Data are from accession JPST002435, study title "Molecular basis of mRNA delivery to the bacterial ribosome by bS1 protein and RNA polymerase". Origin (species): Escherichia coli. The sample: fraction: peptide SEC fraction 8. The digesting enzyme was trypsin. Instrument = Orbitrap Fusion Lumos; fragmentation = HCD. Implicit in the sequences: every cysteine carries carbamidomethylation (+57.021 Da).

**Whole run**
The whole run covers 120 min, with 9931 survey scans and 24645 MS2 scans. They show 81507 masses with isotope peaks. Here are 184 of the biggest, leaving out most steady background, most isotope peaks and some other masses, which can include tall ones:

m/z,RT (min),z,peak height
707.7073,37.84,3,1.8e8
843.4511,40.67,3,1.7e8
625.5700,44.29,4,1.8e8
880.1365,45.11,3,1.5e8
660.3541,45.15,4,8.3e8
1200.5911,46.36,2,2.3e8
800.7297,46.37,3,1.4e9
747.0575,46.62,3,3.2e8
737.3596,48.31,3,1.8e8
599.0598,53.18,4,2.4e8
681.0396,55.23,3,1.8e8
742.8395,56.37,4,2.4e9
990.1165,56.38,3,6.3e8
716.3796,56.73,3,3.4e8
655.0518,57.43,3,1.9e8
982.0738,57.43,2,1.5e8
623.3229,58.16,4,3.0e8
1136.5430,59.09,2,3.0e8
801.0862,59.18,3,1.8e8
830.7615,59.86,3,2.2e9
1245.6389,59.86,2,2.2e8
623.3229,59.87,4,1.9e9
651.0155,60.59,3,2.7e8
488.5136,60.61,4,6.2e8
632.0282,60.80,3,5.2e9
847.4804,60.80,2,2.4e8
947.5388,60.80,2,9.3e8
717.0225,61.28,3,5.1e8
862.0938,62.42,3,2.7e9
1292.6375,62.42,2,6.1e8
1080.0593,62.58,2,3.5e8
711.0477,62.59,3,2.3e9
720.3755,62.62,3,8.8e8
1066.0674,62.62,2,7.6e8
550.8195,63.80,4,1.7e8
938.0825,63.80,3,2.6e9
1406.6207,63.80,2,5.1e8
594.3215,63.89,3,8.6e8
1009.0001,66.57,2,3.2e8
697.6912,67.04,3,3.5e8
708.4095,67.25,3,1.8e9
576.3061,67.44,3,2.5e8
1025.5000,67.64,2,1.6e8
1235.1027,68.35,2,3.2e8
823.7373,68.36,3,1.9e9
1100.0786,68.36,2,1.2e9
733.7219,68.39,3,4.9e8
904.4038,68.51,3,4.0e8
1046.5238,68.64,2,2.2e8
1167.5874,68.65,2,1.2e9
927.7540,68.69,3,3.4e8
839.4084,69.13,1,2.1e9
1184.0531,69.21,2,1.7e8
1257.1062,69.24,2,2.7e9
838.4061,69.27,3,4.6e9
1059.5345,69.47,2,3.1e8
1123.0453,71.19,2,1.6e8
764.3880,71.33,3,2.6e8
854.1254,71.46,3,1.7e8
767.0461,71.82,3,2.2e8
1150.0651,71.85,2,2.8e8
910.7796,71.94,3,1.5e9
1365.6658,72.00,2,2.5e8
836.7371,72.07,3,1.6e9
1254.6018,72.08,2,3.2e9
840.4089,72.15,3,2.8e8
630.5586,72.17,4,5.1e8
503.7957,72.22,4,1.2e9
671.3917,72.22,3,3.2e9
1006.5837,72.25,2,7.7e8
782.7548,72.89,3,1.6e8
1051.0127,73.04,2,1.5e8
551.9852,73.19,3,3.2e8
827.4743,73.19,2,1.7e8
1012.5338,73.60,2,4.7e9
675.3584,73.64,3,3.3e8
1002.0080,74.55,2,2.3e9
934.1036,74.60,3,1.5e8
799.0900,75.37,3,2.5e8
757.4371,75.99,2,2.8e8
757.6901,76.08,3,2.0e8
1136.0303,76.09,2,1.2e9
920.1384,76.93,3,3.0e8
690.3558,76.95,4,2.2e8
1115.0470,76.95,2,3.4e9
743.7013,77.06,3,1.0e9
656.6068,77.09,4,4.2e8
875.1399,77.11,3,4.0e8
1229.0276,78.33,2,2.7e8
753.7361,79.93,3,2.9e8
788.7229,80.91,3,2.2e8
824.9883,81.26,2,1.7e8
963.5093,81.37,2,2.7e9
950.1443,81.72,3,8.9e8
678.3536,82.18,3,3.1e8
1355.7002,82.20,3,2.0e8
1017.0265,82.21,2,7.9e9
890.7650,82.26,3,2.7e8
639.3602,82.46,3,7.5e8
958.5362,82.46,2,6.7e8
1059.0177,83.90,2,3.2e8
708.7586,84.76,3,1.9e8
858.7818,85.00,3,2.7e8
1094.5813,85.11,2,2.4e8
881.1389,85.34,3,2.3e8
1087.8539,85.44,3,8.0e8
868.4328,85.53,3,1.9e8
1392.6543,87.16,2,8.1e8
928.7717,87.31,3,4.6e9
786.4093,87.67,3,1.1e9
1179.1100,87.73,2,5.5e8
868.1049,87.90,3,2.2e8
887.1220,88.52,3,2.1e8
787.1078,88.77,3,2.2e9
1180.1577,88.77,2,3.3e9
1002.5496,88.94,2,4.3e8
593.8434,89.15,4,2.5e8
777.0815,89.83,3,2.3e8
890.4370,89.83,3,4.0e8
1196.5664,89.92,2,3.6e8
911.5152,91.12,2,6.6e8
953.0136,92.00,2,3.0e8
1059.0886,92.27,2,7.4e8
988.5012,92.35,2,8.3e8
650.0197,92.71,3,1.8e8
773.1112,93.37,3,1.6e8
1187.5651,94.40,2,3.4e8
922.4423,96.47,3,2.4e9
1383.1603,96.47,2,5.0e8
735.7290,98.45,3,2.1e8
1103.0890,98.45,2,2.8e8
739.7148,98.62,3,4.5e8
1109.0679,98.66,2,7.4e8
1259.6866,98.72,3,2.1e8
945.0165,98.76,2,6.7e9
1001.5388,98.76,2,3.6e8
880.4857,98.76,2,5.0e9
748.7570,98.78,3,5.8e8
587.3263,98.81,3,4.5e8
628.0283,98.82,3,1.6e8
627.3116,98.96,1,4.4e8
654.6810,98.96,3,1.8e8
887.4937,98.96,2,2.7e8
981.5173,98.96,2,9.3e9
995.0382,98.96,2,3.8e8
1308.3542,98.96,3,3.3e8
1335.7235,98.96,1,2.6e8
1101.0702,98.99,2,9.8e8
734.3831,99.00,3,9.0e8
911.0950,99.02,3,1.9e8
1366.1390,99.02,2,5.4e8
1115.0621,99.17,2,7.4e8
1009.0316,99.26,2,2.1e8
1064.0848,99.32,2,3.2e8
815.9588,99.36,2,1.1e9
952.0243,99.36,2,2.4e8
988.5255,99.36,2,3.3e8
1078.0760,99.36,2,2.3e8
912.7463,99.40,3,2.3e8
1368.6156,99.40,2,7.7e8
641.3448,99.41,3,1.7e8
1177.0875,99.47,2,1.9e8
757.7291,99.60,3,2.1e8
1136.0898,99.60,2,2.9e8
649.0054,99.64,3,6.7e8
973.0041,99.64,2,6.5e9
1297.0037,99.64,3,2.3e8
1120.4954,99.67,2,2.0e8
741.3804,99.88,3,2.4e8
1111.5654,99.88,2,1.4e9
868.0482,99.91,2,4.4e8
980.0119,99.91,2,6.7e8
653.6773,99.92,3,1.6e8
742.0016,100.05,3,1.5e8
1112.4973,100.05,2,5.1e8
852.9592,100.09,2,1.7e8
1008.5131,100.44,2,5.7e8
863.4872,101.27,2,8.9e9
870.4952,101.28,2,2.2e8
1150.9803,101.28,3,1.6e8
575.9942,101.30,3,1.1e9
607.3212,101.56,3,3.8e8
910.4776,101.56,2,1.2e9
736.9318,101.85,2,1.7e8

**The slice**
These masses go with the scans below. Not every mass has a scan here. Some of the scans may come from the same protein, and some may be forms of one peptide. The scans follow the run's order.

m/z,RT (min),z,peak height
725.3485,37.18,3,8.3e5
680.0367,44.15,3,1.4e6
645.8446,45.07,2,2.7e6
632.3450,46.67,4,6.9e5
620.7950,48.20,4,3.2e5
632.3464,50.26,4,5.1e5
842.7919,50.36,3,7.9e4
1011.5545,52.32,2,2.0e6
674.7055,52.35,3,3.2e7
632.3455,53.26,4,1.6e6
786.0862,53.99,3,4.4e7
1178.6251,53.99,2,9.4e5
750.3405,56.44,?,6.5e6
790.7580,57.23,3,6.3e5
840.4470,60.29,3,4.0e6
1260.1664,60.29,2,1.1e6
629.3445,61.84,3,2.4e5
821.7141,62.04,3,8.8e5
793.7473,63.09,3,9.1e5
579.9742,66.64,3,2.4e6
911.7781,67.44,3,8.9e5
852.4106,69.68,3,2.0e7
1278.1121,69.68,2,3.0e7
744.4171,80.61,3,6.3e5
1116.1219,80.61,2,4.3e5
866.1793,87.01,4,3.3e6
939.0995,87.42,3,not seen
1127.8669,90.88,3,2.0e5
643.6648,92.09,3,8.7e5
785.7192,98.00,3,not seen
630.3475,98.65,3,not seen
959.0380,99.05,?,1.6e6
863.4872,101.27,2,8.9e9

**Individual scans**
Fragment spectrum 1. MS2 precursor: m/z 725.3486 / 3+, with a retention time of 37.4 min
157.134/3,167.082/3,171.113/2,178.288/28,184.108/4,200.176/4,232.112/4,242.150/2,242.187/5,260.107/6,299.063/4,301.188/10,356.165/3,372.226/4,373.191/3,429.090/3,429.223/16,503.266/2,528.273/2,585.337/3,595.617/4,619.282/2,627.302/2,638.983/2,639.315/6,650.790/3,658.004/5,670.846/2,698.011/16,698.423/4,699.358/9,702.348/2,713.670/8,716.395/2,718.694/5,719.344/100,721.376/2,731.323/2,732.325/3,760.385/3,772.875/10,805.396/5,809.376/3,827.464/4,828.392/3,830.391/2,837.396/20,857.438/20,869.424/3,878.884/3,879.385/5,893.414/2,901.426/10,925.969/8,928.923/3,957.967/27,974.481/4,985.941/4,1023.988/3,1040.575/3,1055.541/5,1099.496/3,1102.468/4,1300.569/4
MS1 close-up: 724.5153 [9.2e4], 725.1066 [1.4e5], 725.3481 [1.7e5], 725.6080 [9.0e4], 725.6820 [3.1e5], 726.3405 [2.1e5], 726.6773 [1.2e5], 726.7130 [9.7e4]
Peak identities: none
Sequence: not identified

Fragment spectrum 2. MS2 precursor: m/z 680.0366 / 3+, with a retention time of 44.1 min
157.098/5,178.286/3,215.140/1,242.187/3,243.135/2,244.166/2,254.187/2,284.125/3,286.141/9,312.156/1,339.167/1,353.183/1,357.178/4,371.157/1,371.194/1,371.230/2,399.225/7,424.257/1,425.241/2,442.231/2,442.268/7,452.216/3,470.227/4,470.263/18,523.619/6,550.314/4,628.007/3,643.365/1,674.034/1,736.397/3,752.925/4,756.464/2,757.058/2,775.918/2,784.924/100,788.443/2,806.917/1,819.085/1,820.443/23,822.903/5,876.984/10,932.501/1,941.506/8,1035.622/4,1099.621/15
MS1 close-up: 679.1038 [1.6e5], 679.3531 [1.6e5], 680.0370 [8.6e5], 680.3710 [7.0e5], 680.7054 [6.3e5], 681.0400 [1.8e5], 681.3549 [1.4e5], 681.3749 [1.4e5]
Peak identities:
| m/z | ion |
|---|---|
| 244.166 | y(2) +PK |
| 756.464 | y(7) |
| 1099.621 | y(10) +PM(ox)V |
| 550.314 | y(10)++ |
| 643.365 | y(12)++ +SV |
| 736.397 | y(14)++ +GE |
| 784.924 | y(15)++ +P |
| 820.443 | y(16)++ +A |
| 876.984 | y(17)++ +L |
| 941.506 | y(18)++ +E |
| 628.007 | y(18)+++ |
| 157.098 | b(2) +GV |
| 286.141 | b(3) +E |
| 399.225 | b(4) +L |
| 470.263 | b(5) +A |
| 1035.622 | y(10)-CH4SO |
| 752.925 | y(15)-CH4SO++ |
| 775.918 | y(15)-H2O++ |
| 788.443 | y(16)-CH4SO++ |
| 932.501 | y(18)-H2O++ |
| 371.230 | a(4) |
| 442.268 | a(5) |
| 674.034 | parent-H2O+++ |
| 215.140 | internal EL-CO |
| 243.135 | internal EL |
| 284.125 | internal PGE |
| 371.157 | internal PGES |
| 470.227 | internal PGESV |
Sequence: GVELAPGESVPM(ox)VGVVEKPK, good, 90%

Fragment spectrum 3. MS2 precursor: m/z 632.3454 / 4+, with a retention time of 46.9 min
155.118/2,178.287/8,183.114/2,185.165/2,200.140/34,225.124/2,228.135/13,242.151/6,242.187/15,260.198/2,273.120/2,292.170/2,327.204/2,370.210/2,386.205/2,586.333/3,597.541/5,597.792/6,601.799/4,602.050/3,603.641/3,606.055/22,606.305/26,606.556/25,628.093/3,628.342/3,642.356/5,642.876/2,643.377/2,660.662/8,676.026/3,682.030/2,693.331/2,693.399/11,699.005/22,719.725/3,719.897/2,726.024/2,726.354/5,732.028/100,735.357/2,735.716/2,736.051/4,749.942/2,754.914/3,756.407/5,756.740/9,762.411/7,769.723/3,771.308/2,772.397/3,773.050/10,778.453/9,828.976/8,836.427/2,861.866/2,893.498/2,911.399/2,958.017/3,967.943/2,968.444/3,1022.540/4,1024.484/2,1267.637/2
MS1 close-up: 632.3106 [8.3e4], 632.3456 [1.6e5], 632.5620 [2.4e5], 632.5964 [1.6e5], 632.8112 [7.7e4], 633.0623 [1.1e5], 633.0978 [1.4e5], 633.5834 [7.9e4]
Peak identities:
| m/z | ion |
|---|---|
| 586.333 | y(9)++ |
| 642.876 | y(10)++ +I |
| 693.399 | y(11)++ +T |
| 749.942 | y(12)++ +L |
| 778.453 | y(13)++ +G |
| 828.976 | y(14)++ +T |
| 893.498 | y(15)++ +E |
| 958.017 | y(16)++ +E |
| 1022.540 | y(17)++ +E |
| 682.030 | y(17)+++ |
| 719.725 | y(18)+++ +I |
| 762.411 | y(19)+++ +Q |
| 242.151 | b(2) +LQ |
| 370.210 | b(3) +Q |
| 225.124 | b(2)-NH3 |
| 628.093 | parent-NH3++++ |
| 628.342 | parent-NH3++++ isotope |
| 643.377 | y(10)++ isotope |
Sequence: LQQIEEETGLTIE(me)QVKDINRR, speculative, 15%; or LQQIEEETGLTIEQVKDINR(me)R, speculative, 10%; or LQQIEEETGLTIEQVKD(me)INRR, speculative, 5%
The peaks do not settle the modification site.

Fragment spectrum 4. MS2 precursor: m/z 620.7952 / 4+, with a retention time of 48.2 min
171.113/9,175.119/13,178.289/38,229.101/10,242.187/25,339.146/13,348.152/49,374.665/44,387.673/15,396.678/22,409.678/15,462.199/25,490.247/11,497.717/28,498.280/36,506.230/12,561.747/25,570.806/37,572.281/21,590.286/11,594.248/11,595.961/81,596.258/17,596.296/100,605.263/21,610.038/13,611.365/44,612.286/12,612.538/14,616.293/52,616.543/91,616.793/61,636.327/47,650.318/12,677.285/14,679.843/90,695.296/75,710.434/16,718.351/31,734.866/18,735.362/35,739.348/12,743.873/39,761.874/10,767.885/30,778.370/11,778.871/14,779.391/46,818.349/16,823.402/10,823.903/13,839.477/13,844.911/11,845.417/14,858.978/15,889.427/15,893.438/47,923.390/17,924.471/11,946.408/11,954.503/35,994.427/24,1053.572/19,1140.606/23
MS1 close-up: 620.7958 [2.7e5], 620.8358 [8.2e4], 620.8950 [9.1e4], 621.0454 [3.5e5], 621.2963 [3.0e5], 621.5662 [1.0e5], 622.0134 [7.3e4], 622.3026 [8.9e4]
Peak identities:
| m/z | ion |
|---|---|
| 175.119 | y(1) +R |
| 498.280 | y(4) +SHV |
| 611.365 | y(5) +L |
| 710.434 | y(6) +V |
| 839.477 | y(7) +E |
| 954.503 | y(8) +D |
| 1053.572 | y(9) +V |
| 1140.606 | y(10) +S |
| 570.806 | y(10)++ |
| 636.327 | y(11)++ +M |
| 679.843 | y(12)++ +S |
| 743.873 | y(13)++ +Q |
| 779.391 | y(14)++ +A |
| 844.911 | y(15)++ +M |
| 893.438 | y(16)++ +P |
| 595.961 | y(16)+++ |
| 594.248 | b(5) |
| 695.296 | b(6) +T |
| 348.152 | b(6)++ |
| 396.678 | b(7)++ +P |
| 923.390 | b(8) +M |
| 462.199 | b(8)++ |
| 994.427 | b(9) +A |
| 497.717 | b(9)++ |
| 561.747 | b(10)++ +Q |
| 605.263 | b(11)++ +S |
| 734.866 | y(13)-H2O++ |
| 735.362 | y(13)-NH3++ |
| 677.285 | b(6)-H2O |
| 339.146 | b(6)-H2O++ |
| 387.673 | b(7)-H2O++ |
| 596.258 | b(11)-H2O++ |
| 616.293 | parent-H2O++++ |
| 616.543 | parent-NH3++++ |
| 229.101 | internal PM |
| 596.296 | y(16)+++ isotope |
| 616.793 | parent-NH3++++ isotope |
| 845.417 | y(15)++ isotope |
Sequence: CPQHATPMAQSMSVDEVLSHVR, firm, 99%

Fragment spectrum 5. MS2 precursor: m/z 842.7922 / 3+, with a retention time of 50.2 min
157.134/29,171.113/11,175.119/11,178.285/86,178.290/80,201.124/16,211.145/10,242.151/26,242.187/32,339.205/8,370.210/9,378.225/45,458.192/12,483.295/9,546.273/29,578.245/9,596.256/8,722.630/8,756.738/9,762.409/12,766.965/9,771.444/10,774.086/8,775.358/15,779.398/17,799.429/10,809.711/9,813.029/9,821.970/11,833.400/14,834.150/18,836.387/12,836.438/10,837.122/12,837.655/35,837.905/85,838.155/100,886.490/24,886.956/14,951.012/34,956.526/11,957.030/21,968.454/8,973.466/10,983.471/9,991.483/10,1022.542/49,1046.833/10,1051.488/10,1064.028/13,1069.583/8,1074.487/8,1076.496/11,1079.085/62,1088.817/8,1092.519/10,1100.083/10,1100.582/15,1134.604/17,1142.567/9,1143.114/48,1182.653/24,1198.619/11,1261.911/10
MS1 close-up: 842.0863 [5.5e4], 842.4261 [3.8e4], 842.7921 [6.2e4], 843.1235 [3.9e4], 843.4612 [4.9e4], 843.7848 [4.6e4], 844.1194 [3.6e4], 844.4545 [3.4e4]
Peak identities:
| m/z | ion |
|---|---|
| 175.119 | y(1) +R |
| 771.444 | y(13)++ |
| 821.970 | y(14)++ +T |
| 886.490 | y(15)++ +E |
| 951.012 | y(16)++ +E |
| 1022.542 | y(17)++ +E(me) |
| 1079.085 | y(18)++ +I |
| 1143.114 | y(19)++ +Q |
| 762.409 | y(19)+++ |
| 242.151 | b(2) +LQ |
| 370.210 | b(3) +Q |
| 483.295 | b(4) +I |
| 1134.604 | y(19)-NH3++ |
| 1198.619 | y(20)-NH3++ |
| 968.454 | b(8)-NH3 |
| 837.122 | parent-NH3+++ |
Sequence: LQQIE(me)EETGLTIEQVKDINRR, tentative, 40%

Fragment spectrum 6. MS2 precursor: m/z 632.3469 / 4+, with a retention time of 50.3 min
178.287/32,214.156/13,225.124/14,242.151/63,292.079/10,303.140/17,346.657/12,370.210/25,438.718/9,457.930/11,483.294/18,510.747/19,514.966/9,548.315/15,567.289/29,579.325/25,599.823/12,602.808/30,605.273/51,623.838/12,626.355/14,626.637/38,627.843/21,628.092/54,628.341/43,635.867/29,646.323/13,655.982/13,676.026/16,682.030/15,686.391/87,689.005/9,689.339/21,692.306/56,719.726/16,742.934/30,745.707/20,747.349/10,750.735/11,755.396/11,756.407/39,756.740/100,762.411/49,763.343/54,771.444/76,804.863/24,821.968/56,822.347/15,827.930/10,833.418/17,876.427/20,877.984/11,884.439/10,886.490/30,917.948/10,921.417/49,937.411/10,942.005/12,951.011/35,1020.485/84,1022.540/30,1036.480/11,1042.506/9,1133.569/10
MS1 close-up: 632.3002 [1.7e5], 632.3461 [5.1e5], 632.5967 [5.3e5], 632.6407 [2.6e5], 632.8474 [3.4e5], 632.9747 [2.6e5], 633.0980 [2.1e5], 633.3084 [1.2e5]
Peak identities:
| m/z | ion |
|---|---|
| 579.325 | y(9)++ |
| 635.867 | y(10)++ +I |
| 686.391 | y(11)++ +T |
| 457.930 | y(11)+++ |
| 742.934 | y(12)++ +L |
| 771.444 | y(13)++ +G |
| 821.968 | y(14)++ +T |
| 548.315 | y(14)+++ |
| 886.490 | y(15)++ +E |
| 951.011 | y(16)++ +E |
| 1022.540 | y(17)++ +E(me) |
| 682.030 | y(17)+++ |
| 719.726 | y(18)+++ +I |
| 762.411 | y(19)+++ +Q |
| 242.151 | b(2) +LQ |
| 370.210 | b(3) +Q |
| 483.294 | b(4) +I |
| 626.355 | b(5) +E(me) |
| 755.396 | b(6) +E |
| 884.439 | b(7) +E |
| 1042.506 | b(9) +TG |
| 877.984 | y(15)-NH3++ |
| 942.005 | y(16)-H2O++ |
| 225.124 | b(2)-NH3 |
| 214.156 | a(2) |
| 627.843 | parent-H2O++++ |
| 628.092 | parent-NH3++++ |
| 628.341 | parent-NH3++++ isotope |
Sequence: LQQIE(me)EETGLTIEQVKDINRR, good, 90%

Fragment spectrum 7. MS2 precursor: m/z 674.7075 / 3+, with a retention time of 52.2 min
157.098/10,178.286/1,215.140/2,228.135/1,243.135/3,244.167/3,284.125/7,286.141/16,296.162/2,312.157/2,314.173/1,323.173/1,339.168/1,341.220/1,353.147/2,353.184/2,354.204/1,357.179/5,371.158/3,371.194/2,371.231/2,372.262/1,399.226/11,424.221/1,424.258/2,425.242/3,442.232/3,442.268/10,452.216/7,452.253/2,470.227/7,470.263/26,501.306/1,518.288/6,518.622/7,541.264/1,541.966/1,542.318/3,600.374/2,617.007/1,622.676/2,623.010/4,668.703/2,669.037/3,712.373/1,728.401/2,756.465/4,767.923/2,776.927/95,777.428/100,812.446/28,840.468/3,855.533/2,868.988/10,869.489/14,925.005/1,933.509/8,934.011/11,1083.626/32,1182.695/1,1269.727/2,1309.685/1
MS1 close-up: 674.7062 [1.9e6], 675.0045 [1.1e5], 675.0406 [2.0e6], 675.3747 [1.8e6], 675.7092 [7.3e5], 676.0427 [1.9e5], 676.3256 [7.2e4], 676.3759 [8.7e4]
Against scan 2, this peptide measures about 15.99 Da lighter. The peaks in common include that scan's b(2), b(3), b(4), b(5), y(2) and y(7). Moved by the same mass, divided by the ion's charge: scan 2's y(10) to 1083.626, y(10)++ to 542.318, y(14)++ to 728.401, y(15)++ to 776.927, y(16)++ to 812.446.
Peak identities:
| m/z | ion |
|---|---|
| 244.167 | y(2) +PK |
| 372.262 | y(3) +K |
| 501.306 | y(4) +E |
| 600.374 | y(5) +V |
| 756.465 | y(7) +GV |
| 855.533 | y(8) +V |
| 1083.626 | y(10) +PM |
| 542.318 | y(10)++ |
| 1182.695 | y(11) +V |
| 1269.727 | y(12) +S |
| 728.401 | y(14)++ +GE |
| 776.927 | y(15)++ +P |
| 812.446 | y(16)++ +A |
| 868.988 | y(17)++ +L |
| 933.509 | y(18)++ +E |
| 622.676 | y(18)+++ |
| 157.098 | b(2) +GV |
| 286.141 | b(3) +E |
| 399.226 | b(4) +L |
| 470.263 | b(5) +A |
| 341.220 | y(6)-H2O++ |
| 767.923 | y(15)-H2O++ |
| 925.005 | y(18)-NH3++ |
| 452.253 | b(5)-H2O |
| 371.231 | a(4) |
| 442.268 | a(5) |
| 668.703 | parent-H2O+++ |
| 669.037 | parent-NH3+++ |
| 215.140 | internal EL-CO |
| 243.135 | internal EL |
| 284.125 | internal PGE |
| 296.162 | internal ELA-H2O |
| 314.173 | internal ELA |
| 371.158 | internal PGES |
| 470.227 | internal PGESV |
| 623.010 | y(18)+++ isotope |
| 777.428 | y(15)++ isotope |
| 869.489 | y(17)++ isotope |
| 934.011 | y(18)++ isotope |
Sequence: GVELAPGESVPMVGVVEKPK, firm, 99%

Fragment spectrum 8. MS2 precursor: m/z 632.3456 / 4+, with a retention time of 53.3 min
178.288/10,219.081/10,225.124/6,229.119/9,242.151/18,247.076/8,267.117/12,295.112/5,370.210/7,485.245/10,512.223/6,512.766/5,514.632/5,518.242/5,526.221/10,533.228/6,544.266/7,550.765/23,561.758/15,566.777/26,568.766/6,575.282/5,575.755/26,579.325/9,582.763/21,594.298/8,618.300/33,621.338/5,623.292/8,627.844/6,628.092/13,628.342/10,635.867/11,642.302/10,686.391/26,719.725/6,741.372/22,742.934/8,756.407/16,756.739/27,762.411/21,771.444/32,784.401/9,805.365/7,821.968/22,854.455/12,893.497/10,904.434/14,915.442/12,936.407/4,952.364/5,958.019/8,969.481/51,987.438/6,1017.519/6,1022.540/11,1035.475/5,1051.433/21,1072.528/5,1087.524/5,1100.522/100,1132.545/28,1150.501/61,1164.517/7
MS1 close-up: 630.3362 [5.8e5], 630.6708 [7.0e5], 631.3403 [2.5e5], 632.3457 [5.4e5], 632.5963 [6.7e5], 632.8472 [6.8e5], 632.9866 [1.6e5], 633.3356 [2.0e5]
Same precursor as scan 6, but 3 min later. A modification may sit on another residue here, which would move the fragments between the two sites. Shared peaks include scan 6's y(10)++, y(11)++, y(12)++, y(13)++, y(14)++, y(17)++, y(18)+++ and y(19)+++.
Peak identities:
| m/z | ion |
|---|---|
| 579.325 | y(9)++ |
| 635.867 | y(10)++ +I |
| 686.391 | y(11)++ +T |
| 742.934 | y(12)++ +L |
| 771.444 | y(13)++ +G |
| 514.632 | y(13)+++ |
| 821.968 | y(14)++ +T |
| 893.497 | y(15)++ +E(me) |
| 958.019 | y(16)++ +E |
| 1022.540 | y(17)++ +E |
| 719.725 | y(18)+++ +I |
| 762.411 | y(19)+++ +Q |
| 242.151 | b(2) +LQ |
| 370.210 | b(3) +Q |
| 225.124 | b(2)-NH3 |
| 627.844 | parent-H2O++++ |
| 628.092 | parent-NH3++++ |
| 628.342 | parent-NH3++++ isotope |
Sequence: LQQIEEE(me)TGLTIEQVKDINRR, good, 85%

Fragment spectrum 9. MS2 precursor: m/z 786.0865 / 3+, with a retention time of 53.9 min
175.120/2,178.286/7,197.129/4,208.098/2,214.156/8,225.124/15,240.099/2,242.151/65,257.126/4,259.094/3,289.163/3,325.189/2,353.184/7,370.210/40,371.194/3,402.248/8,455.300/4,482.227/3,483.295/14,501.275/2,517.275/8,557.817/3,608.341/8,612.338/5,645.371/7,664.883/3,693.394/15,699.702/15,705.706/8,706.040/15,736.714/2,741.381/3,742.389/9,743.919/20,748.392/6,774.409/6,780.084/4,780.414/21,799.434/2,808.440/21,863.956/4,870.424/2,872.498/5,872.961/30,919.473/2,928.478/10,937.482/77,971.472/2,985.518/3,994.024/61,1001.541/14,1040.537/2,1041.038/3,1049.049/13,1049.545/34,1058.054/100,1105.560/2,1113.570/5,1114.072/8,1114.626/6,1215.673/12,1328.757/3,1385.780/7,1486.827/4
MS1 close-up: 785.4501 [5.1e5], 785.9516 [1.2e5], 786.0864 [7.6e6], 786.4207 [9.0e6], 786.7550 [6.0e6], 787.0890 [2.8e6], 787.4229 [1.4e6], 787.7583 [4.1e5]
Against scan 8, the neutral mass is about 170.12 Da lighter. The peaks in common include scan 8's b(2) and b(3). Shifted by that mass, divided by the ion's charge: that scan's y(15)++ to 808.440 (y(14)++ here), y(16)++ to 872.961 (y(15)++ here), y(17)++ to 937.482 (y(16)++ here), y(19)+++ to 705.706 (y(18)+++ here).
Peak identities:
| m/z | ion |
|---|---|
| 175.120 | y(1) +R |
| 289.163 | y(2) +N |
| 402.248 | y(3) +I |
| 517.275 | y(4) +D |
| 645.371 | y(5) +K |
| 872.498 | y(7) +QV |
| 1001.541 | y(8) +E |
| 501.275 | y(8)++ |
| 1114.626 | y(9) +I |
| 557.817 | y(9)++ |
| 1215.673 | y(10) +T |
| 608.341 | y(10)++ |
| 1328.757 | y(11) +L |
| 664.883 | y(11)++ |
| 1385.780 | y(12) +G |
| 693.394 | y(12)++ |
| 1486.827 | y(13) +T |
| 743.919 | y(13)++ |
| 808.440 | y(14)++ +E |
| 872.961 | y(15)++ +E |
| 937.482 | y(16)++ +E |
| 994.024 | y(17)++ +I |
| 1058.054 | y(18)++ +Q |
| 705.706 | y(18)+++ |
| 748.392 | y(19)+++ +Q |
| 242.151 | b(2) +LQ |
| 370.210 | b(3) +Q |
| 483.295 | b(4) +I |
| 612.338 | b(5) +E |
| 741.381 | b(6) +E |
| 870.424 | b(7) +E |
| 971.472 | b(8) +T |
| 799.434 | y(14)-H2O++ |
| 863.956 | y(15)-H2O++ |
| 928.478 | y(16)-H2O++ |
| 985.518 | y(17)-NH3++ |
| 1049.049 | y(18)-H2O++ |
| 1049.545 | y(18)-NH3++ |
| 1113.570 | y(19)-NH3++ |
| 225.124 | b(2)-NH3 |
| 353.184 | b(3)-NH3 |
| 214.156 | a(2) |
| 455.300 | a(4) |
| 780.084 | parent-H2O+++ |
| 780.414 | parent-NH3+++ |
| 257.126 | internal QQ |
| 259.094 | internal EE |
| 371.194 | internal QIE |
| 706.040 | y(18)+++ isotope |
| 1114.072 | y(19)-NH3++ isotope |
Sequence: LQQIEEETGLTIEQVKDINR, firm, 99%

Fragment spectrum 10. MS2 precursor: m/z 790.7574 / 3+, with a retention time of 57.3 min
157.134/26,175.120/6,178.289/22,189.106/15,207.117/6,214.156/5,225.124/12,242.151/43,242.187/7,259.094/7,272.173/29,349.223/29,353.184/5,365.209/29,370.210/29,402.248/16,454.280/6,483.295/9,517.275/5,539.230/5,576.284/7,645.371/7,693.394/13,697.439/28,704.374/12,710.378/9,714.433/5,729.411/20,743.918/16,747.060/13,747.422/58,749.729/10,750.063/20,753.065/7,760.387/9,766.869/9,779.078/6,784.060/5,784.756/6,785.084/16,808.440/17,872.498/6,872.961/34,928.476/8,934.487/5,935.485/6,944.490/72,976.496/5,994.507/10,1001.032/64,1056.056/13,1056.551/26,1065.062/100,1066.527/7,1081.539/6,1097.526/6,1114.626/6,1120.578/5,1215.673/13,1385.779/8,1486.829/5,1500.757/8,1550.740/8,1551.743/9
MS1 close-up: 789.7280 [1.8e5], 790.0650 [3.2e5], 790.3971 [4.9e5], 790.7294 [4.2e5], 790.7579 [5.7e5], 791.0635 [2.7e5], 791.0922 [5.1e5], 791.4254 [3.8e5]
Compared with scan 9, the neutral mass is about 14.01 Da heavier. Recurring here: that scan's y(9), y(10), y(12), y(12)++, y(13), y(13)++, y(14)++ and y(15)++. Shifted by that mass, divided by the ion's charge: scan 9's y(16)++ to 944.490, y(17)++ to 1001.032, y(18)++ to 1065.062, y(18)+++ to 710.378, y(19)+++ to 753.065.
Peak identities:
| m/z | ion |
|---|---|
| 175.120 | y(1) +R |
| 402.248 | y(3) +IN |
| 517.275 | y(4) +D |
| 645.371 | y(5) +K |
| 872.498 | y(7) +QV |
| 1114.626 | y(9) +IE |
| 1215.673 | y(10) +T |
| 1385.779 | y(12) +GL |
| 693.394 | y(12)++ |
| 1486.829 | y(13) +T |
| 743.918 | y(13)++ |
| 808.440 | y(14)++ +E |
| 872.961 | y(15)++ +E |
| 944.490 | y(16)++ +E(me) |
| 1001.032 | y(17)++ +I |
| 1065.062 | y(18)++ +Q |
| 710.378 | y(18)+++ |
| 753.065 | y(19)+++ +Q |
| 242.151 | b(2) +LQ |
| 370.210 | b(3) +Q |
| 483.295 | b(4) +I |
| 935.485 | y(16)-H2O++ |
| 1056.056 | y(18)-H2O++ |
| 1056.551 | y(18)-NH3++ |
| 1120.578 | y(19)-NH3++ |
| 225.124 | b(2)-NH3 |
| 353.184 | b(3)-NH3 |
| 976.496 | b(17)-NH3++ |
| 214.156 | a(2) |
| 784.756 | parent-H2O+++ |
| 785.084 | parent-NH3+++ |
| 259.094 | internal EE |
Sequence: LQQIE(me)EETGLTIEQVKDINR, good, 85%

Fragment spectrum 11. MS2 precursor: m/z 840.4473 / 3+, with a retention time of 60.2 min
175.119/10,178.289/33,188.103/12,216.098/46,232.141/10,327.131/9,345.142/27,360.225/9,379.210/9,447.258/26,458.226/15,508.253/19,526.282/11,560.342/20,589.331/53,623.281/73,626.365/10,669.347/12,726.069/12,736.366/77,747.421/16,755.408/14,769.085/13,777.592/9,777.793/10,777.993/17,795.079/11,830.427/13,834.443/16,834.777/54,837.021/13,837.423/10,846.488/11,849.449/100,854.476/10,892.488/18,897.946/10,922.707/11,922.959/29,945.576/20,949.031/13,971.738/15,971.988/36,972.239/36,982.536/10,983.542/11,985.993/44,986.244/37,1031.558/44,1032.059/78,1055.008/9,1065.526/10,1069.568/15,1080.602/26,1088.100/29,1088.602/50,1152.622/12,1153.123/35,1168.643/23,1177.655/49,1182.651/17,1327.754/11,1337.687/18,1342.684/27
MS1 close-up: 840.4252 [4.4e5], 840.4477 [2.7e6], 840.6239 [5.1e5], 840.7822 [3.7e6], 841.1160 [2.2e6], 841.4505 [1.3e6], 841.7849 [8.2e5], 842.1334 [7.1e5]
Peak identities:
| m/z | ion |
|---|---|
| 175.119 | y(1) +R |
| 747.421 | y(6) |
| 846.488 | y(7) +V |
| 983.542 | y(8) +H |
| 1080.602 | y(9) +P |
| 1177.655 | y(10) +P |
| 589.331 | y(10)++ |
| 1337.687 | y(11) +C |
| 669.347 | y(11)++ |
| 626.365 | b(5) |
| 755.408 | b(6) +E |
| 854.476 | b(7) +V |
| 982.536 | b(8) +Q |
| 1069.568 | b(9) +S |
| 1182.651 | b(10) +I |
| 1342.684 | b(11) +C |
| 837.423 | b(14)++ +PPH |
| 526.282 | b(9)-H2O++ |
| 834.443 | parent-H2O+++ |
| 834.777 | parent-NH3+++ |
Sequence: RQLLDEVQSICPPHVTIMQVR, firm, 99%

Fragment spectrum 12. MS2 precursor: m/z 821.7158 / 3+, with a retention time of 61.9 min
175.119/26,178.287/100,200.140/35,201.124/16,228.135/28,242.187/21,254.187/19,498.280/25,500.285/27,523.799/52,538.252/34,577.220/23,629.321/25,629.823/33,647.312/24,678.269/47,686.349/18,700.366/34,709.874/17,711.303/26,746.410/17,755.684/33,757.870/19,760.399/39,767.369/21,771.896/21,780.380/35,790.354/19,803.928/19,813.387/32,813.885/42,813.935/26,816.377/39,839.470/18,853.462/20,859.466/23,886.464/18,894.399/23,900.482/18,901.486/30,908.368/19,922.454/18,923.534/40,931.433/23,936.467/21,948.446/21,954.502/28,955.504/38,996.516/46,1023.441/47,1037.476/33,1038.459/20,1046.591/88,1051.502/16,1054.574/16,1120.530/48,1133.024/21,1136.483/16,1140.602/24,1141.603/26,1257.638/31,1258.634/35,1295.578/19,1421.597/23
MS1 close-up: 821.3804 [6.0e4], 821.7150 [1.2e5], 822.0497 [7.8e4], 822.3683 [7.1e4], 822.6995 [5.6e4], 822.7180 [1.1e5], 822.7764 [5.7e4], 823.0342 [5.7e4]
Peak identities:
| m/z | ion |
|---|---|
| 175.119 | y(1) +R |
| 498.280 | y(4) +SHV |
| 839.470 | y(7) +EVL |
| 954.502 | y(8) +D |
| 1140.602 | y(10) +SV |
| 577.220 | b(5) |
| 678.269 | b(6) +T |
| 1141.603 | y(10) isotope |
Sequence: CPQ(-nh3)HATPMAQSMSVDEVLSHVR, speculative, 35%

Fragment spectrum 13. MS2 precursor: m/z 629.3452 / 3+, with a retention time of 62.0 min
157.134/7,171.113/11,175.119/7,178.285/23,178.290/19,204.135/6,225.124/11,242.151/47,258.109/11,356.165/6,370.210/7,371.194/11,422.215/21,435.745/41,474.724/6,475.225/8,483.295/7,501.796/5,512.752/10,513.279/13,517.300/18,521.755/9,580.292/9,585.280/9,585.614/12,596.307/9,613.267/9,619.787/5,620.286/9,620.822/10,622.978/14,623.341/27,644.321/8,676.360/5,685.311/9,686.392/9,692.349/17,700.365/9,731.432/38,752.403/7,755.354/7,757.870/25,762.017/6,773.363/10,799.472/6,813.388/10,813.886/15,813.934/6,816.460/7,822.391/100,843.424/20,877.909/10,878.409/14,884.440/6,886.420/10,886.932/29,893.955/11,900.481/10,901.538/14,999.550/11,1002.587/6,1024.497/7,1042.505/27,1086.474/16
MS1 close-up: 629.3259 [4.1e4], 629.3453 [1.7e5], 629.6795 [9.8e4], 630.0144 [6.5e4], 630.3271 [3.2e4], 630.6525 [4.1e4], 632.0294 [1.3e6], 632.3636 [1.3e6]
Peak identities:
| m/z | ion |
|---|---|
| 517.300 | y(4) |
| 731.432 | y(6) +TI |
| 901.538 | y(8) +GL |
| 1002.587 | y(9) +T |
| 501.796 | y(9)++ |
| 242.151 | b(2) +LQ |
| 370.210 | b(3) +Q |
| 483.295 | b(4) +I |
| 884.440 | b(7) +EEE(me) |
| 1042.505 | b(9) +TG |
| 813.934 | y(14)-H2O++ |
| 225.124 | b(2)-NH3 |
| 1024.497 | b(9)-H2O |
| 623.341 | parent-H2O+++ |
| 371.194 | internal QIE |
Sequence: LQQIEEE(me)TGLTIE(me)QVK, tentative, 40%; or LQQIE(me)EETGLTIE(me)QVK, speculative, 25%; or LQQIEE(me)ETGLTIE(me)QVK, speculative, 25%
The peaks do not settle the modification site.

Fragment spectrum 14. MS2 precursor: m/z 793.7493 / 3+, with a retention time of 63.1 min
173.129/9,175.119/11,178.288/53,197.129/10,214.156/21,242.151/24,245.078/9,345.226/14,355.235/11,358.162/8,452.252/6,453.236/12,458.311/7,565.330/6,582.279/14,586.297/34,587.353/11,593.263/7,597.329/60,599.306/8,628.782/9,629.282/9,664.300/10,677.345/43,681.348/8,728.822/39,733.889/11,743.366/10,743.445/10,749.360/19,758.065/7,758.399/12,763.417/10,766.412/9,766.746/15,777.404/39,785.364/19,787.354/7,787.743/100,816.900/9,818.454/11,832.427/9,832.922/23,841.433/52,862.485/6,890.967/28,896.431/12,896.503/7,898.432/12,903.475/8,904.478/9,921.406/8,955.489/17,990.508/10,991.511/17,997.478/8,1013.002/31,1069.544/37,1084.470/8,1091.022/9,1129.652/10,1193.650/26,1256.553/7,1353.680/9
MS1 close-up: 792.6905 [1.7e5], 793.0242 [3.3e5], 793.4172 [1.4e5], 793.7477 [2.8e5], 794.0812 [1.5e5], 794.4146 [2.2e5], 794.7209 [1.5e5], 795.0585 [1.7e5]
Peak identities:
| m/z | ion |
|---|---|
| 175.119 | y(1) +R |
| 763.417 | y(6) |
| 862.485 | y(7) +V |
| 1193.650 | y(10) +PPH |
| 597.329 | y(10)++ |
| 1353.680 | y(11) +C |
| 677.345 | y(11)++ |
| 733.889 | y(12)++ +I |
| 777.404 | y(13)++ +S |
| 841.433 | y(14)++ +Q |
| 890.967 | y(15)++ +V |
| 955.489 | y(16)++ +E |
| 1013.002 | y(17)++ +D |
| 1069.544 | y(18)++ +L |
| 242.151 | b(2) +QL |
| 355.235 | b(3) +L |
| 599.306 | b(5) +DE |
| 1129.652 | y(10)-CH4SO |
| 565.330 | y(10)-CH4SO++ |
| 832.427 | y(14)-H2O++ |
| 832.922 | y(14)-NH3++ |
| 452.252 | b(4)-H2O |
| 453.236 | b(4)-NH3 |
| 582.279 | b(5)-NH3 |
| 681.348 | b(6)-NH3 |
| 214.156 | a(2) |
| 787.743 | parent-H2O+++ |
| 245.078 | internal DE |
| 358.162 | internal LDE |
Sequence: QLLDEVQSICPPHVTIM(ox)QVR, firm, 99%

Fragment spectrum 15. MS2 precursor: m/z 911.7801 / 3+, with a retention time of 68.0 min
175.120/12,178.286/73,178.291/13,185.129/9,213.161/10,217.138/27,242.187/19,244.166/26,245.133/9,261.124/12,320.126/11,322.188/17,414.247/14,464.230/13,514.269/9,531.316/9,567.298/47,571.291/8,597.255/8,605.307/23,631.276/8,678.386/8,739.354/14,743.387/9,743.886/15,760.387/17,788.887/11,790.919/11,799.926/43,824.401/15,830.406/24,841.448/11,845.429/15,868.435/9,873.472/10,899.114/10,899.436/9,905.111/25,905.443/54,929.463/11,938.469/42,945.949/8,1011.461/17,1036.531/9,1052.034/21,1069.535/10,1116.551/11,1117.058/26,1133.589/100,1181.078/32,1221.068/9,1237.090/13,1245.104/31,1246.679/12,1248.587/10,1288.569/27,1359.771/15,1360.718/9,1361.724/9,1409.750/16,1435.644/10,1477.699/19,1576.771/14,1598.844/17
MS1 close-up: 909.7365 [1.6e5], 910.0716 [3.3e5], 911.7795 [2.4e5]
Peak identities:
| m/z | ion |
|---|---|
| 1248.587 | y(11) |
| 1477.699 | y(14) +GTA |
| 739.354 | y(14)++ |
| 1576.771 | y(15) +V |
| 788.887 | y(15)++ |
| 845.429 | y(16)++ +I |
| 938.469 | y(17)++ +W |
| 1052.034 | y(19)++ +NI |
| 1116.551 | y(20)++ +E |
| 1181.078 | y(21)++ +E |
| 1245.104 | y(22)++ +Q |
| 830.406 | y(22)+++ |
| 245.133 | b(2) +ML |
| 631.276 | b(5) +QEE |
| 929.463 | y(17)-H2O++ |
| 217.138 | a(2) |
| 1117.058 | y(20)++ isotope |
Sequence: MLQEENIWIVGTAGEADHTLYQSK, good, 90%

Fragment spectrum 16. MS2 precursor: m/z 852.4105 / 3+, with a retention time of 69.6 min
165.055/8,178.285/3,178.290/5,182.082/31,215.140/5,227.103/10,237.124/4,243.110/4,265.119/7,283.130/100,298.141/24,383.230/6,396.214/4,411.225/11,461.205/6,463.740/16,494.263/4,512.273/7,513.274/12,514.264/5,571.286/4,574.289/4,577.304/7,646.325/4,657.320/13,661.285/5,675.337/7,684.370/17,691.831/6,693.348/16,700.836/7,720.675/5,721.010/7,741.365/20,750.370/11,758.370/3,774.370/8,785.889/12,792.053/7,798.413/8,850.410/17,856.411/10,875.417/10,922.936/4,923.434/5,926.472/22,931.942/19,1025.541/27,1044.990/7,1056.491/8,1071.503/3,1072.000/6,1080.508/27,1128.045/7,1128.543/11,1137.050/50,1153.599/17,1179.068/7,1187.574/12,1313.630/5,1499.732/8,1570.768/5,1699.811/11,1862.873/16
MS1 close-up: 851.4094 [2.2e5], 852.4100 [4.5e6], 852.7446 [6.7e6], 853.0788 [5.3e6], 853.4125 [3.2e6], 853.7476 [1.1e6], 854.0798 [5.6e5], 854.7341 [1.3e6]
Peak identities:
| m/z | ion |
|---|---|
| 182.082 | y(1) +Y |
| 283.130 | y(2) +T |
| 396.214 | y(3) +I |
| 693.348 | y(6) +PEA |
| 856.411 | y(7) +Y |
| 1056.491 | y(9) +AE |
| 514.264 | b(4) |
| 571.286 | b(5) +G |
| 684.370 | b(6) +I |
| 798.413 | b(7) +N |
| 926.472 | b(8) +Q |
| 463.740 | b(8)++ |
| 1025.541 | b(9) +V |
| 513.274 | b(9)++ |
| 1153.599 | b(10) +Q |
| 577.304 | b(10)++ |
| 1313.630 | b(11) +C |
| 657.320 | b(11)++ |
| 700.836 | b(12)++ +S |
| 1499.732 | b(13) +V |
| 750.370 | b(13)++ |
| 1570.768 | b(14) +A |
| 785.889 | b(14)++ |
| 1699.811 | b(15) +E |
| 850.410 | b(15)++ |
| 1862.873 | b(16) +Y |
| 931.942 | b(16)++ |
| 1044.990 | b(18)++ +PE |
| 1080.508 | b(19)++ +A |
| 1137.050 | b(20)++ +I |
| 1187.574 | b(21)++ +T |
| 265.119 | y(2)-H2O |
| 675.337 | y(6)-H2O |
| 691.831 | b(12)-H2O++ |
| 741.365 | b(13)-H2O++ |
| 922.936 | b(16)-H2O++ |
| 923.434 | b(16)-NH3++ |
| 1071.503 | b(19)-H2O++ |
| 1072.000 | b(19)-NH3++ |
| 1128.045 | b(20)-H2O++ |
| 1128.543 | b(20)-NH3++ |
| 1179.068 | b(21)-NH3++ |
| 215.140 | internal IT |
| 227.103 | internal PE |
| 243.110 | internal NQ |
| 298.141 | internal PEA |
| 411.225 | internal PEAI |
| 461.205 | internal AEYP |
| 512.273 | internal PEAIT |
Sequence: RIEDGINQVQCSVAEYPEAITY, firm, 99%

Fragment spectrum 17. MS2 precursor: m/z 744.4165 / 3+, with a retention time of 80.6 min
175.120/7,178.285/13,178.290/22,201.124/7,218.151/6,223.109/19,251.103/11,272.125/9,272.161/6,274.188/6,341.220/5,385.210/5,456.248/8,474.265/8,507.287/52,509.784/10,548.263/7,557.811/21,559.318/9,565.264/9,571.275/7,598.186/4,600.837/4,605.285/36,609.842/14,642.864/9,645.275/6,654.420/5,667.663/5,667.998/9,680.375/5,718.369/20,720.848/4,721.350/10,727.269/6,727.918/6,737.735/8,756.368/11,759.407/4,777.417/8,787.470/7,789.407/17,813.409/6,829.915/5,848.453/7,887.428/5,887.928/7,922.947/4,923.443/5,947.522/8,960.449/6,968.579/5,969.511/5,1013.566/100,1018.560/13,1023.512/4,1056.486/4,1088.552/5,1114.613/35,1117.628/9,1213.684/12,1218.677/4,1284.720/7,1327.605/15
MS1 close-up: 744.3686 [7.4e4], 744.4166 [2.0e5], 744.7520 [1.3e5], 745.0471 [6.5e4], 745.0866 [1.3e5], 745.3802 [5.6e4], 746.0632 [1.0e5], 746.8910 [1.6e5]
Peak identities:
| m/z | ion |
|---|---|
| 218.151 | y(2) +AK |
| 787.470 | y(7) |
| 1013.566 | y(9) +PE |
| 507.287 | y(9)++ |
| 1114.613 | y(10) +T |
| 557.811 | y(10)++ |
| 1213.684 | y(11) +V |
| 1284.720 | y(12) +A |
| 642.864 | y(12)++ |
| 727.918 | y(14)++ +AV |
| 251.103 | b(2) +SY |
| 565.264 | b(5) +SNI |
| 777.417 | b(7) +LV |
| 848.453 | b(8) +A |
| 947.522 | b(9) +V |
| 1018.560 | b(10) +A |
| 1117.628 | b(11) +V |
| 1218.677 | b(12) +T |
| 201.124 | y(2)-NH3 |
| 759.407 | b(7)-H2O |
| 223.109 | a(2) |
| 272.161 | internal AVT |
| 341.220 | internal NIL |
Sequence: SYSNILVAVAVTPESQQLLAK, firm, 99%

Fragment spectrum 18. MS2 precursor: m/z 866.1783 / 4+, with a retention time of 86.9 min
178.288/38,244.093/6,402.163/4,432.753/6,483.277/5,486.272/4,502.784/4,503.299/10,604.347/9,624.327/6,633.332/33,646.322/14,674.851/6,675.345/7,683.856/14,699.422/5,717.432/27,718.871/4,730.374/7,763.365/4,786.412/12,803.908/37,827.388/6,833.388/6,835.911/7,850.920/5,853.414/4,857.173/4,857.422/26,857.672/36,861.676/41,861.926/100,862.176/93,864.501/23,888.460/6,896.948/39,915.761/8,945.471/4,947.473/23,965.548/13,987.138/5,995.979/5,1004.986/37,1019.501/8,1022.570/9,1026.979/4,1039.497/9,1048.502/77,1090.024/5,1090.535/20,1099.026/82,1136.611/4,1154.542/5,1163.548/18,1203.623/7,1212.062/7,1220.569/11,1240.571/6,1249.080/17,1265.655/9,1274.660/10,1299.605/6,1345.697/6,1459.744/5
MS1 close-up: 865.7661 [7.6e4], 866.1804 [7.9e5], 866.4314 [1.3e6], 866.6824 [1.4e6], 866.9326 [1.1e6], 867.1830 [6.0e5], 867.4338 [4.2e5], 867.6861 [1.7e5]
Peak identities:
| m/z | ion |
|---|---|
| 646.322 | y(5) |
| 888.460 | y(7) +NK |
| 1019.501 | y(8) +M |
| 1090.535 | y(9) +A |
| 1203.623 | y(10) +I |
| 1274.660 | y(11) +A |
| 1345.697 | y(12) +A |
| 1459.744 | y(13) +N |
| 730.374 | y(13)++ |
| 803.908 | y(14)++ +F |
| 896.948 | y(15)++ +W |
| 947.473 | y(16)++ +T |
| 1004.986 | y(17)++ +D |
| 1048.502 | y(18)++ +S |
| 1099.026 | y(19)++ +T |
| 1163.548 | y(20)++ +E |
| 1220.569 | y(21)++ +N |
| 1249.080 | y(22)++ +G |
| 1299.605 | y(23)++ +T |
| 915.761 | y(24)+++ +F |
| 987.138 | y(26)+++ +TL |
| 503.299 | b(4) |
| 604.347 | b(5) +T |
| 717.432 | b(6) +L |
| 864.501 | b(7) +F |
| 432.753 | b(7)++ |
| 965.548 | b(8) +T |
| 483.277 | b(8)++ |
| 1022.570 | b(9) +G |
| 1136.611 | b(10) +N |
| 1265.655 | b(11) +E |
| 633.332 | b(11)++ |
| 683.856 | b(12)++ +T |
| 995.979 | y(17)-H2O++ |
| 1039.497 | y(18)-H2O++ |
| 1090.024 | y(19)-H2O++ |
| 1154.542 | y(20)-H2O++ |
| 1212.062 | y(21)-NH3++ |
| 1240.571 | y(22)-NH3++ |
| 486.272 | b(4)-NH3 |
| 699.422 | b(6)-H2O |
| 502.784 | b(9)-H2O++ |
| 624.327 | b(11)-H2O++ |
| 674.851 | b(12)-H2O++ |
| 675.345 | b(12)-NH3++ |
| 861.676 | parent-H2O++++ |
| 861.926 | parent-NH3++++ |
| 244.093 | internal NE |
| 402.163 | internal TGNE |
| 862.176 | parent-NH3++++ isotope |
Sequence: KNFITLFTGNETSDTWFNAAIAMNKPWSEK, firm, 99%

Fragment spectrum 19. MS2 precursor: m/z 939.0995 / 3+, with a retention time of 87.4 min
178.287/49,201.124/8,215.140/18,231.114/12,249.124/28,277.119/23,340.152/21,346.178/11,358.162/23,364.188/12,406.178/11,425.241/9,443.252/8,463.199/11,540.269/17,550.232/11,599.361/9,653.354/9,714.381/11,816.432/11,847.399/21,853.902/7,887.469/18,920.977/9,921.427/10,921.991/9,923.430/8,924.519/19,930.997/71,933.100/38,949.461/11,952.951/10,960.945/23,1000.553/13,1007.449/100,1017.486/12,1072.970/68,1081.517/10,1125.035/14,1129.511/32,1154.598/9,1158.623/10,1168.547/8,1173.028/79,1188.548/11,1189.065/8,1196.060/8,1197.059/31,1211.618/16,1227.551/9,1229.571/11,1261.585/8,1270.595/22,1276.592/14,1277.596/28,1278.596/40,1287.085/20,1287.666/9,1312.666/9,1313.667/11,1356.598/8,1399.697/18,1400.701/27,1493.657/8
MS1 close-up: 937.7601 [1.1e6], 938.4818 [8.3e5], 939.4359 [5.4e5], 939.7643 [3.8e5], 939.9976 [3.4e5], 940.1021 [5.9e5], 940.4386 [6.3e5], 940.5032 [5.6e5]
Peak identities:
| m/z | ion |
|---|---|
| 949.461 | y(8) |
| 1227.551 | y(10) +YD |
| 1356.598 | y(11) +E |
| 1493.657 | y(12) +H |
| 1007.449 | y(16)++ |
| 1072.970 | y(17)++ +M |
| 1129.511 | y(18)++ +I |
| 1173.028 | y(19)++ +S |
| 1229.571 | y(20)++ +I |
| 1287.085 | y(21)++ +D |
| 358.162 | b(3) +ELD |
| 340.152 | b(3)-H2O |
| 540.269 | b(5)-H2O |
| 653.354 | b(6)-H2O |
| 215.140 | a(2) |
| 933.100 | parent-H2O+++ |
Sequence: ELDISIMPFFEHEYDSLSDDEKR, good, 90%

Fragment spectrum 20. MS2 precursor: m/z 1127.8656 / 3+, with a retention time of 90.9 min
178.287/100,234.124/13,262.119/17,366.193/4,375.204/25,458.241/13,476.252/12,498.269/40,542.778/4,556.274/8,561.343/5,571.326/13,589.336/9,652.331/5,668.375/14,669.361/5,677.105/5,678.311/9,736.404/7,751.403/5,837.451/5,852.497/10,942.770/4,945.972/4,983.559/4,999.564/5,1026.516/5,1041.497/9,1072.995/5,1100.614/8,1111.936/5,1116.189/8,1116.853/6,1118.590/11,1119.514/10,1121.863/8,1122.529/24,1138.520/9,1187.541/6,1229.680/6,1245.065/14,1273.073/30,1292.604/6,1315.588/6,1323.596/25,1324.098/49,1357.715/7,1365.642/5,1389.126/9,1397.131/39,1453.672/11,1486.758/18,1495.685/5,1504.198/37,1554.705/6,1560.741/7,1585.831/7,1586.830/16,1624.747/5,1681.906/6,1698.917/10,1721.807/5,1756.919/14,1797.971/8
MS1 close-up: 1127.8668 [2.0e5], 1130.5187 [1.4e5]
Peak identities:
| m/z | ion |
|---|---|
| 678.311 | y(5) |
| 1138.520 | y(9) |
| 1187.541 | y(20)++ |
| 1273.073 | y(22)++ +GN |
| 1323.596 | y(23)++ +T |
| 1397.131 | y(24)++ +F |
| 1453.672 | y(25)++ +L |
| 1504.198 | y(26)++ +T |
| 1560.741 | y(27)++ +I |
| 262.119 | b(2) +NF |
| 375.204 | b(3) +I |
| 476.252 | b(4) +T |
| 589.336 | b(5) +L |
| 736.404 | b(6) +F |
| 837.451 | b(7) +T |
| 1495.685 | y(26)-NH3++ |
| 458.241 | b(4)-H2O |
| 571.326 | b(5)-H2O |
| 234.124 | a(2) |
| 561.343 | a(5) |
| 1121.863 | parent-H2O+++ |
| 1324.098 | y(23)++ isotope |
Sequence: NFITLFTGNETSDTWFNAAIAM(ox)NKPW(diox)SEK, speculative, 30%; or NFITLFTGNETSDTW(ox)FNAAIAMNKPW(diox)SEK, speculative, 5%
The peaks do not settle the modification site.

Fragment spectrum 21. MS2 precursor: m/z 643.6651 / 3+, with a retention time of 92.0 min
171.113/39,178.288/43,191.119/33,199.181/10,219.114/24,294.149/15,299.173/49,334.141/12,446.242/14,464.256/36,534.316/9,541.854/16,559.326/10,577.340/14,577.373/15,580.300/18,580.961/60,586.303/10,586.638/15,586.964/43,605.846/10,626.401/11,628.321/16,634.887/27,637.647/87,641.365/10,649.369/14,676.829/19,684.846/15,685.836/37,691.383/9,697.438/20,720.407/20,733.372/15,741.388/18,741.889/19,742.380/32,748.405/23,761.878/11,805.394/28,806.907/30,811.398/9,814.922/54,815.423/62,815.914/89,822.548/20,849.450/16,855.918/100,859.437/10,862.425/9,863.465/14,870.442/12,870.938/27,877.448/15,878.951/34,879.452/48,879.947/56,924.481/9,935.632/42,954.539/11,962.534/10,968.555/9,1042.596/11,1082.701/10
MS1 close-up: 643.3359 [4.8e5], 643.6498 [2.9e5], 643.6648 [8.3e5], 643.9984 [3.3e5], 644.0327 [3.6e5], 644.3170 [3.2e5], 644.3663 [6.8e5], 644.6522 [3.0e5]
Peak identities:
| m/z | ion |
|---|---|
| 294.149 | y(2) +M(ox)K |
| 464.256 | y(4) +GL |
| 577.340 | y(5) +I |
| 691.383 | y(6) +N |
| 748.405 | y(7) +G |
| 877.448 | y(8) +E |
| 685.836 | y(12)++ |
| 742.380 | y(13)++ +L |
| 815.914 | y(14)++ +F |
| 879.947 | y(15)++ +Q |
| 586.964 | y(15)+++ |
| 171.113 | b(2) +GL |
| 299.173 | b(3) +Q |
| 446.242 | b(4) +F |
| 559.326 | b(5) +L |
| 811.398 | b(7) +D(al)L |
| 924.481 | b(8) +I |
| 859.437 | y(8)-H2O |
| 676.829 | y(12)-H2O++ |
| 733.372 | y(13)-H2O++ |
| 806.907 | y(14)-H2O++ |
| 870.938 | y(15)-H2O++ |
Sequence: GLQFLDLIQEGNIGLM(ox)K with an aluminium ion in place of three protons (+23.958 Da); the site is not settled, good, 90%

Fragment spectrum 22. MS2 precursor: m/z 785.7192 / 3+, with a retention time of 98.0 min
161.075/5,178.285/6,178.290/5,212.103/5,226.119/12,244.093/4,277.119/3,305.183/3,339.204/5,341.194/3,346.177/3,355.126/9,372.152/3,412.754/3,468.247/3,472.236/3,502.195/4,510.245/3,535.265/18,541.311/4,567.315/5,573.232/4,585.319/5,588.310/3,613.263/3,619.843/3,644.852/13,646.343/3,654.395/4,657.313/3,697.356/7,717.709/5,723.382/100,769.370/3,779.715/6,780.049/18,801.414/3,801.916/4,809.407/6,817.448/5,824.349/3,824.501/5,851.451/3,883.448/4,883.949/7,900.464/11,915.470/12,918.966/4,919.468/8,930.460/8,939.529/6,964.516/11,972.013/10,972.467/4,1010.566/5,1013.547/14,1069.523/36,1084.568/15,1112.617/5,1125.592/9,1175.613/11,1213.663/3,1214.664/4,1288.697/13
Peak identities:
| m/z | ion |
|---|---|
| 341.194 | y(3) +GHK |
| 472.236 | y(4) +M |
| 585.319 | y(5) +I |
| 900.464 | y(8) +DTV |
| 1013.547 | y(9) +L |
| 1112.617 | y(10) +V |
| 1213.663 | y(11) +T |
| 883.448 | y(15)++ |
| 918.966 | y(16)++ +A |
| 244.093 | b(2) +QD |
| 372.152 | b(3) +Q |
| 355.126 | b(3)-NH3 |
| 502.195 | b(4)-NH3 |
| 573.232 | b(5)-NH3 |
| 779.715 | parent-H2O+++ |
| 780.049 | parent-NH3+++ |
| 883.949 | y(15)++ isotope |
| 919.468 | y(16)++ isotope |
| 1214.664 | y(11) isotope |
Sequence: QDQFAFEEFTVLDTVIMGHK, firm, 99%

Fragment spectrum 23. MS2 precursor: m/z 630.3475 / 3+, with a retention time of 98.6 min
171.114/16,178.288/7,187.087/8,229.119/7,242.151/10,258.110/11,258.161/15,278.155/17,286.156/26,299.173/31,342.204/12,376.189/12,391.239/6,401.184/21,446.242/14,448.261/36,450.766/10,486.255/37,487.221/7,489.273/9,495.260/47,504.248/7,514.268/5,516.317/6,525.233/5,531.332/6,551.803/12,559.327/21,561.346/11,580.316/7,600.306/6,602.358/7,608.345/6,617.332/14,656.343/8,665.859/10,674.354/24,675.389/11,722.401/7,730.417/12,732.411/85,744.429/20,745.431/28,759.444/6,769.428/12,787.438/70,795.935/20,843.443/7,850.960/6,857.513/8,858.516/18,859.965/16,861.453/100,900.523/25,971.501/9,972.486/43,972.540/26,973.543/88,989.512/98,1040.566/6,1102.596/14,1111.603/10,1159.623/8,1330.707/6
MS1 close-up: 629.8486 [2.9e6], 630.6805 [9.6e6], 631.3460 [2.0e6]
Relative to scan 21, the neutral mass is about 39.95 Da lighter. The peaks in common include that scan's b(2), b(3), b(4) and b(5). Moved by the same mass, divided by the ion's charge: scan 21's y(12)++ to 665.859, y(13)++ to 722.401, y(14)++ to 795.935, y(15)++ to 859.965.
Peak identities:
| m/z | ion |
|---|---|
| 278.155 | y(2) +MK |
| 391.239 | y(3) +L |
| 448.261 | y(4) +G |
| 561.346 | y(5) +I |
| 675.389 | y(6) +N |
| 732.411 | y(7) +G |
| 861.453 | y(8) +E |
| 989.512 | y(9) +Q |
| 495.260 | y(9)++ |
| 1102.596 | y(10) +I |
| 551.803 | y(10)++ |
| 608.345 | y(11)++ +L |
| 1330.707 | y(12) +D |
| 665.859 | y(12)++ |
| 722.401 | y(13)++ +L |
| 795.935 | y(14)++ +F |
| 859.965 | y(15)++ +Q |
| 171.114 | b(2) +GL |
| 299.173 | b(3) +Q |
| 446.242 | b(4) +F |
| 559.327 | b(5) +L |
| 674.354 | b(6) +D |
| 787.438 | b(7) +L |
| 900.523 | b(8) +I |
| 843.443 | y(8)-H2O |
| 971.501 | y(9)-H2O |
| 972.486 | y(9)-NH3 |
| 486.255 | y(9)-H2O++ |
| 850.960 | y(15)-H2O++ |
| 656.343 | b(6)-H2O |
| 769.428 | b(7)-H2O |
| 531.332 | a(5) |
| 759.444 | a(7) |
| 229.119 | internal LD |
| 242.151 | internal LQ |
| 258.110 | internal QE |
| 342.204 | internal LDL |
| 376.189 | internal FLD |
| 489.273 | internal FLDL |
| 504.248 | internal QFLD |
Sequence: GLQFLDLIQEGNIGLMK, firm, 99%

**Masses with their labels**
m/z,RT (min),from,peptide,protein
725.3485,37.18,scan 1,no label,-
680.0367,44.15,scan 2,GVELAPGESVPM(ox)VGVVEKPK,galU
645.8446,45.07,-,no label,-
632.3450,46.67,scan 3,LQQIEEETGLTIE(me)QVKDINRR (only a guess),"rpoD, if the peptide is right"
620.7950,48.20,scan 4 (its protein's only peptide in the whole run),CPQHATPMAQSMSVDEVLSHVR,yjjW (rests on one peptide)
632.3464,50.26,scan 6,LQQIE(me)EETGLTIEQVKDINRR,rpoD
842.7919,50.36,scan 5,LQQIE(me)EETGLTIEQVKDINRR (only a guess),"rpoD, if the peptide is right"
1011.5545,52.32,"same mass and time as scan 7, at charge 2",GVELAPGESVPMVGVVEKPK,galU
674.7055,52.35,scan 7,GVELAPGESVPMVGVVEKPK,galU
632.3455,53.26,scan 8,LQQIEEE(me)TGLTIEQVKDINRR,rpoD
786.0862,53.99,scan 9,LQQIEEETGLTIEQVKDINR,rpoD
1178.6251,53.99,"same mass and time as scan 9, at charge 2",LQQIEEETGLTIEQVKDINR,rpoD
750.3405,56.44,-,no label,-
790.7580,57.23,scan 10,LQQIE(me)EETGLTIEQVKDINR,rpoD
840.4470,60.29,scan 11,RQLLDEVQSICPPHVTIMQVR,galU
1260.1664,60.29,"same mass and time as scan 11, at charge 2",RQLLDEVQSICPPHVTIMQVR,galU
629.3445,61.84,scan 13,LQQIEEE(me)TGLTIE(me)QVK (site uncertain),rpoD
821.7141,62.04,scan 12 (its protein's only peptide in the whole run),CPQ(-nh3)HATPMAQSMSVDEVLSHVR (only a guess),"yjjW, if the peptide is right (rests on one peptide)"
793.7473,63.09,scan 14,QLLDEVQSICPPHVTIM(ox)QVR,galU
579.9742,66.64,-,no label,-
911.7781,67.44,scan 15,MLQEENIWIVGTAGEADHTLYQSK,rlmB
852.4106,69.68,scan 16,RIEDGINQVQCSVAEYPEAITY,rpoD
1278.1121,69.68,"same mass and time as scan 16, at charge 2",RIEDGINQVQCSVAEYPEAITY,rpoD
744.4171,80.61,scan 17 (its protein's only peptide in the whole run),SYSNILVAVAVTPESQQLLAK,uspC (rests on one peptide)
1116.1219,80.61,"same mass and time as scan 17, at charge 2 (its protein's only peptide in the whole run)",SYSNILVAVAVTPESQQLLAK,uspC (rests on one peptide)
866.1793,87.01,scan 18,KNFITLFTGNETSDTWFNAAIAMNKPWSEK,rpoD
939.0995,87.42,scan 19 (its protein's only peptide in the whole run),ELDISIMPFFEHEYDSLSDDEKR,sdhE (rests on one peptide)
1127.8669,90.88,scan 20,NFITLFTGNETSDTWFNAAIAM(ox)NKPW(diox)SEK (only a guess),"rpoD, if the peptide is right"
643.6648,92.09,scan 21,"GLQFLDLIQEGNIGLM(ox)K and an aluminium ion in place of three protons (+23.958 Da), position not fixed by the fragments",rpoD
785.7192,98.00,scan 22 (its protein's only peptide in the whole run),QDQFAFEEFTVLDTVIMGHK,ybiT (rests on one peptide)
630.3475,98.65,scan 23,GLQFLDLIQEGNIGLMK,rpoD
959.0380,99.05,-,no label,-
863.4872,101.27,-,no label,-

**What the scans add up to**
- Scans 2, 7, 11 and 14: 3 peptides of UTP--glucose-1-phosphate uridylyltransferase (galU, P0AEP5). These scans cover residues 88-108 and 185-204 of its 302 residues.
- Scans 6, 8, 9, 10, 13, 16, 18, 21 and 23: 6 peptides of RNA polymerase sigma factor RpoD (rpoD, P00579). These scans cover residues 122-143, 300-329, 344-364 and 398-414 of its 613 residues. Scans 3, 5 and 20 may belong here too.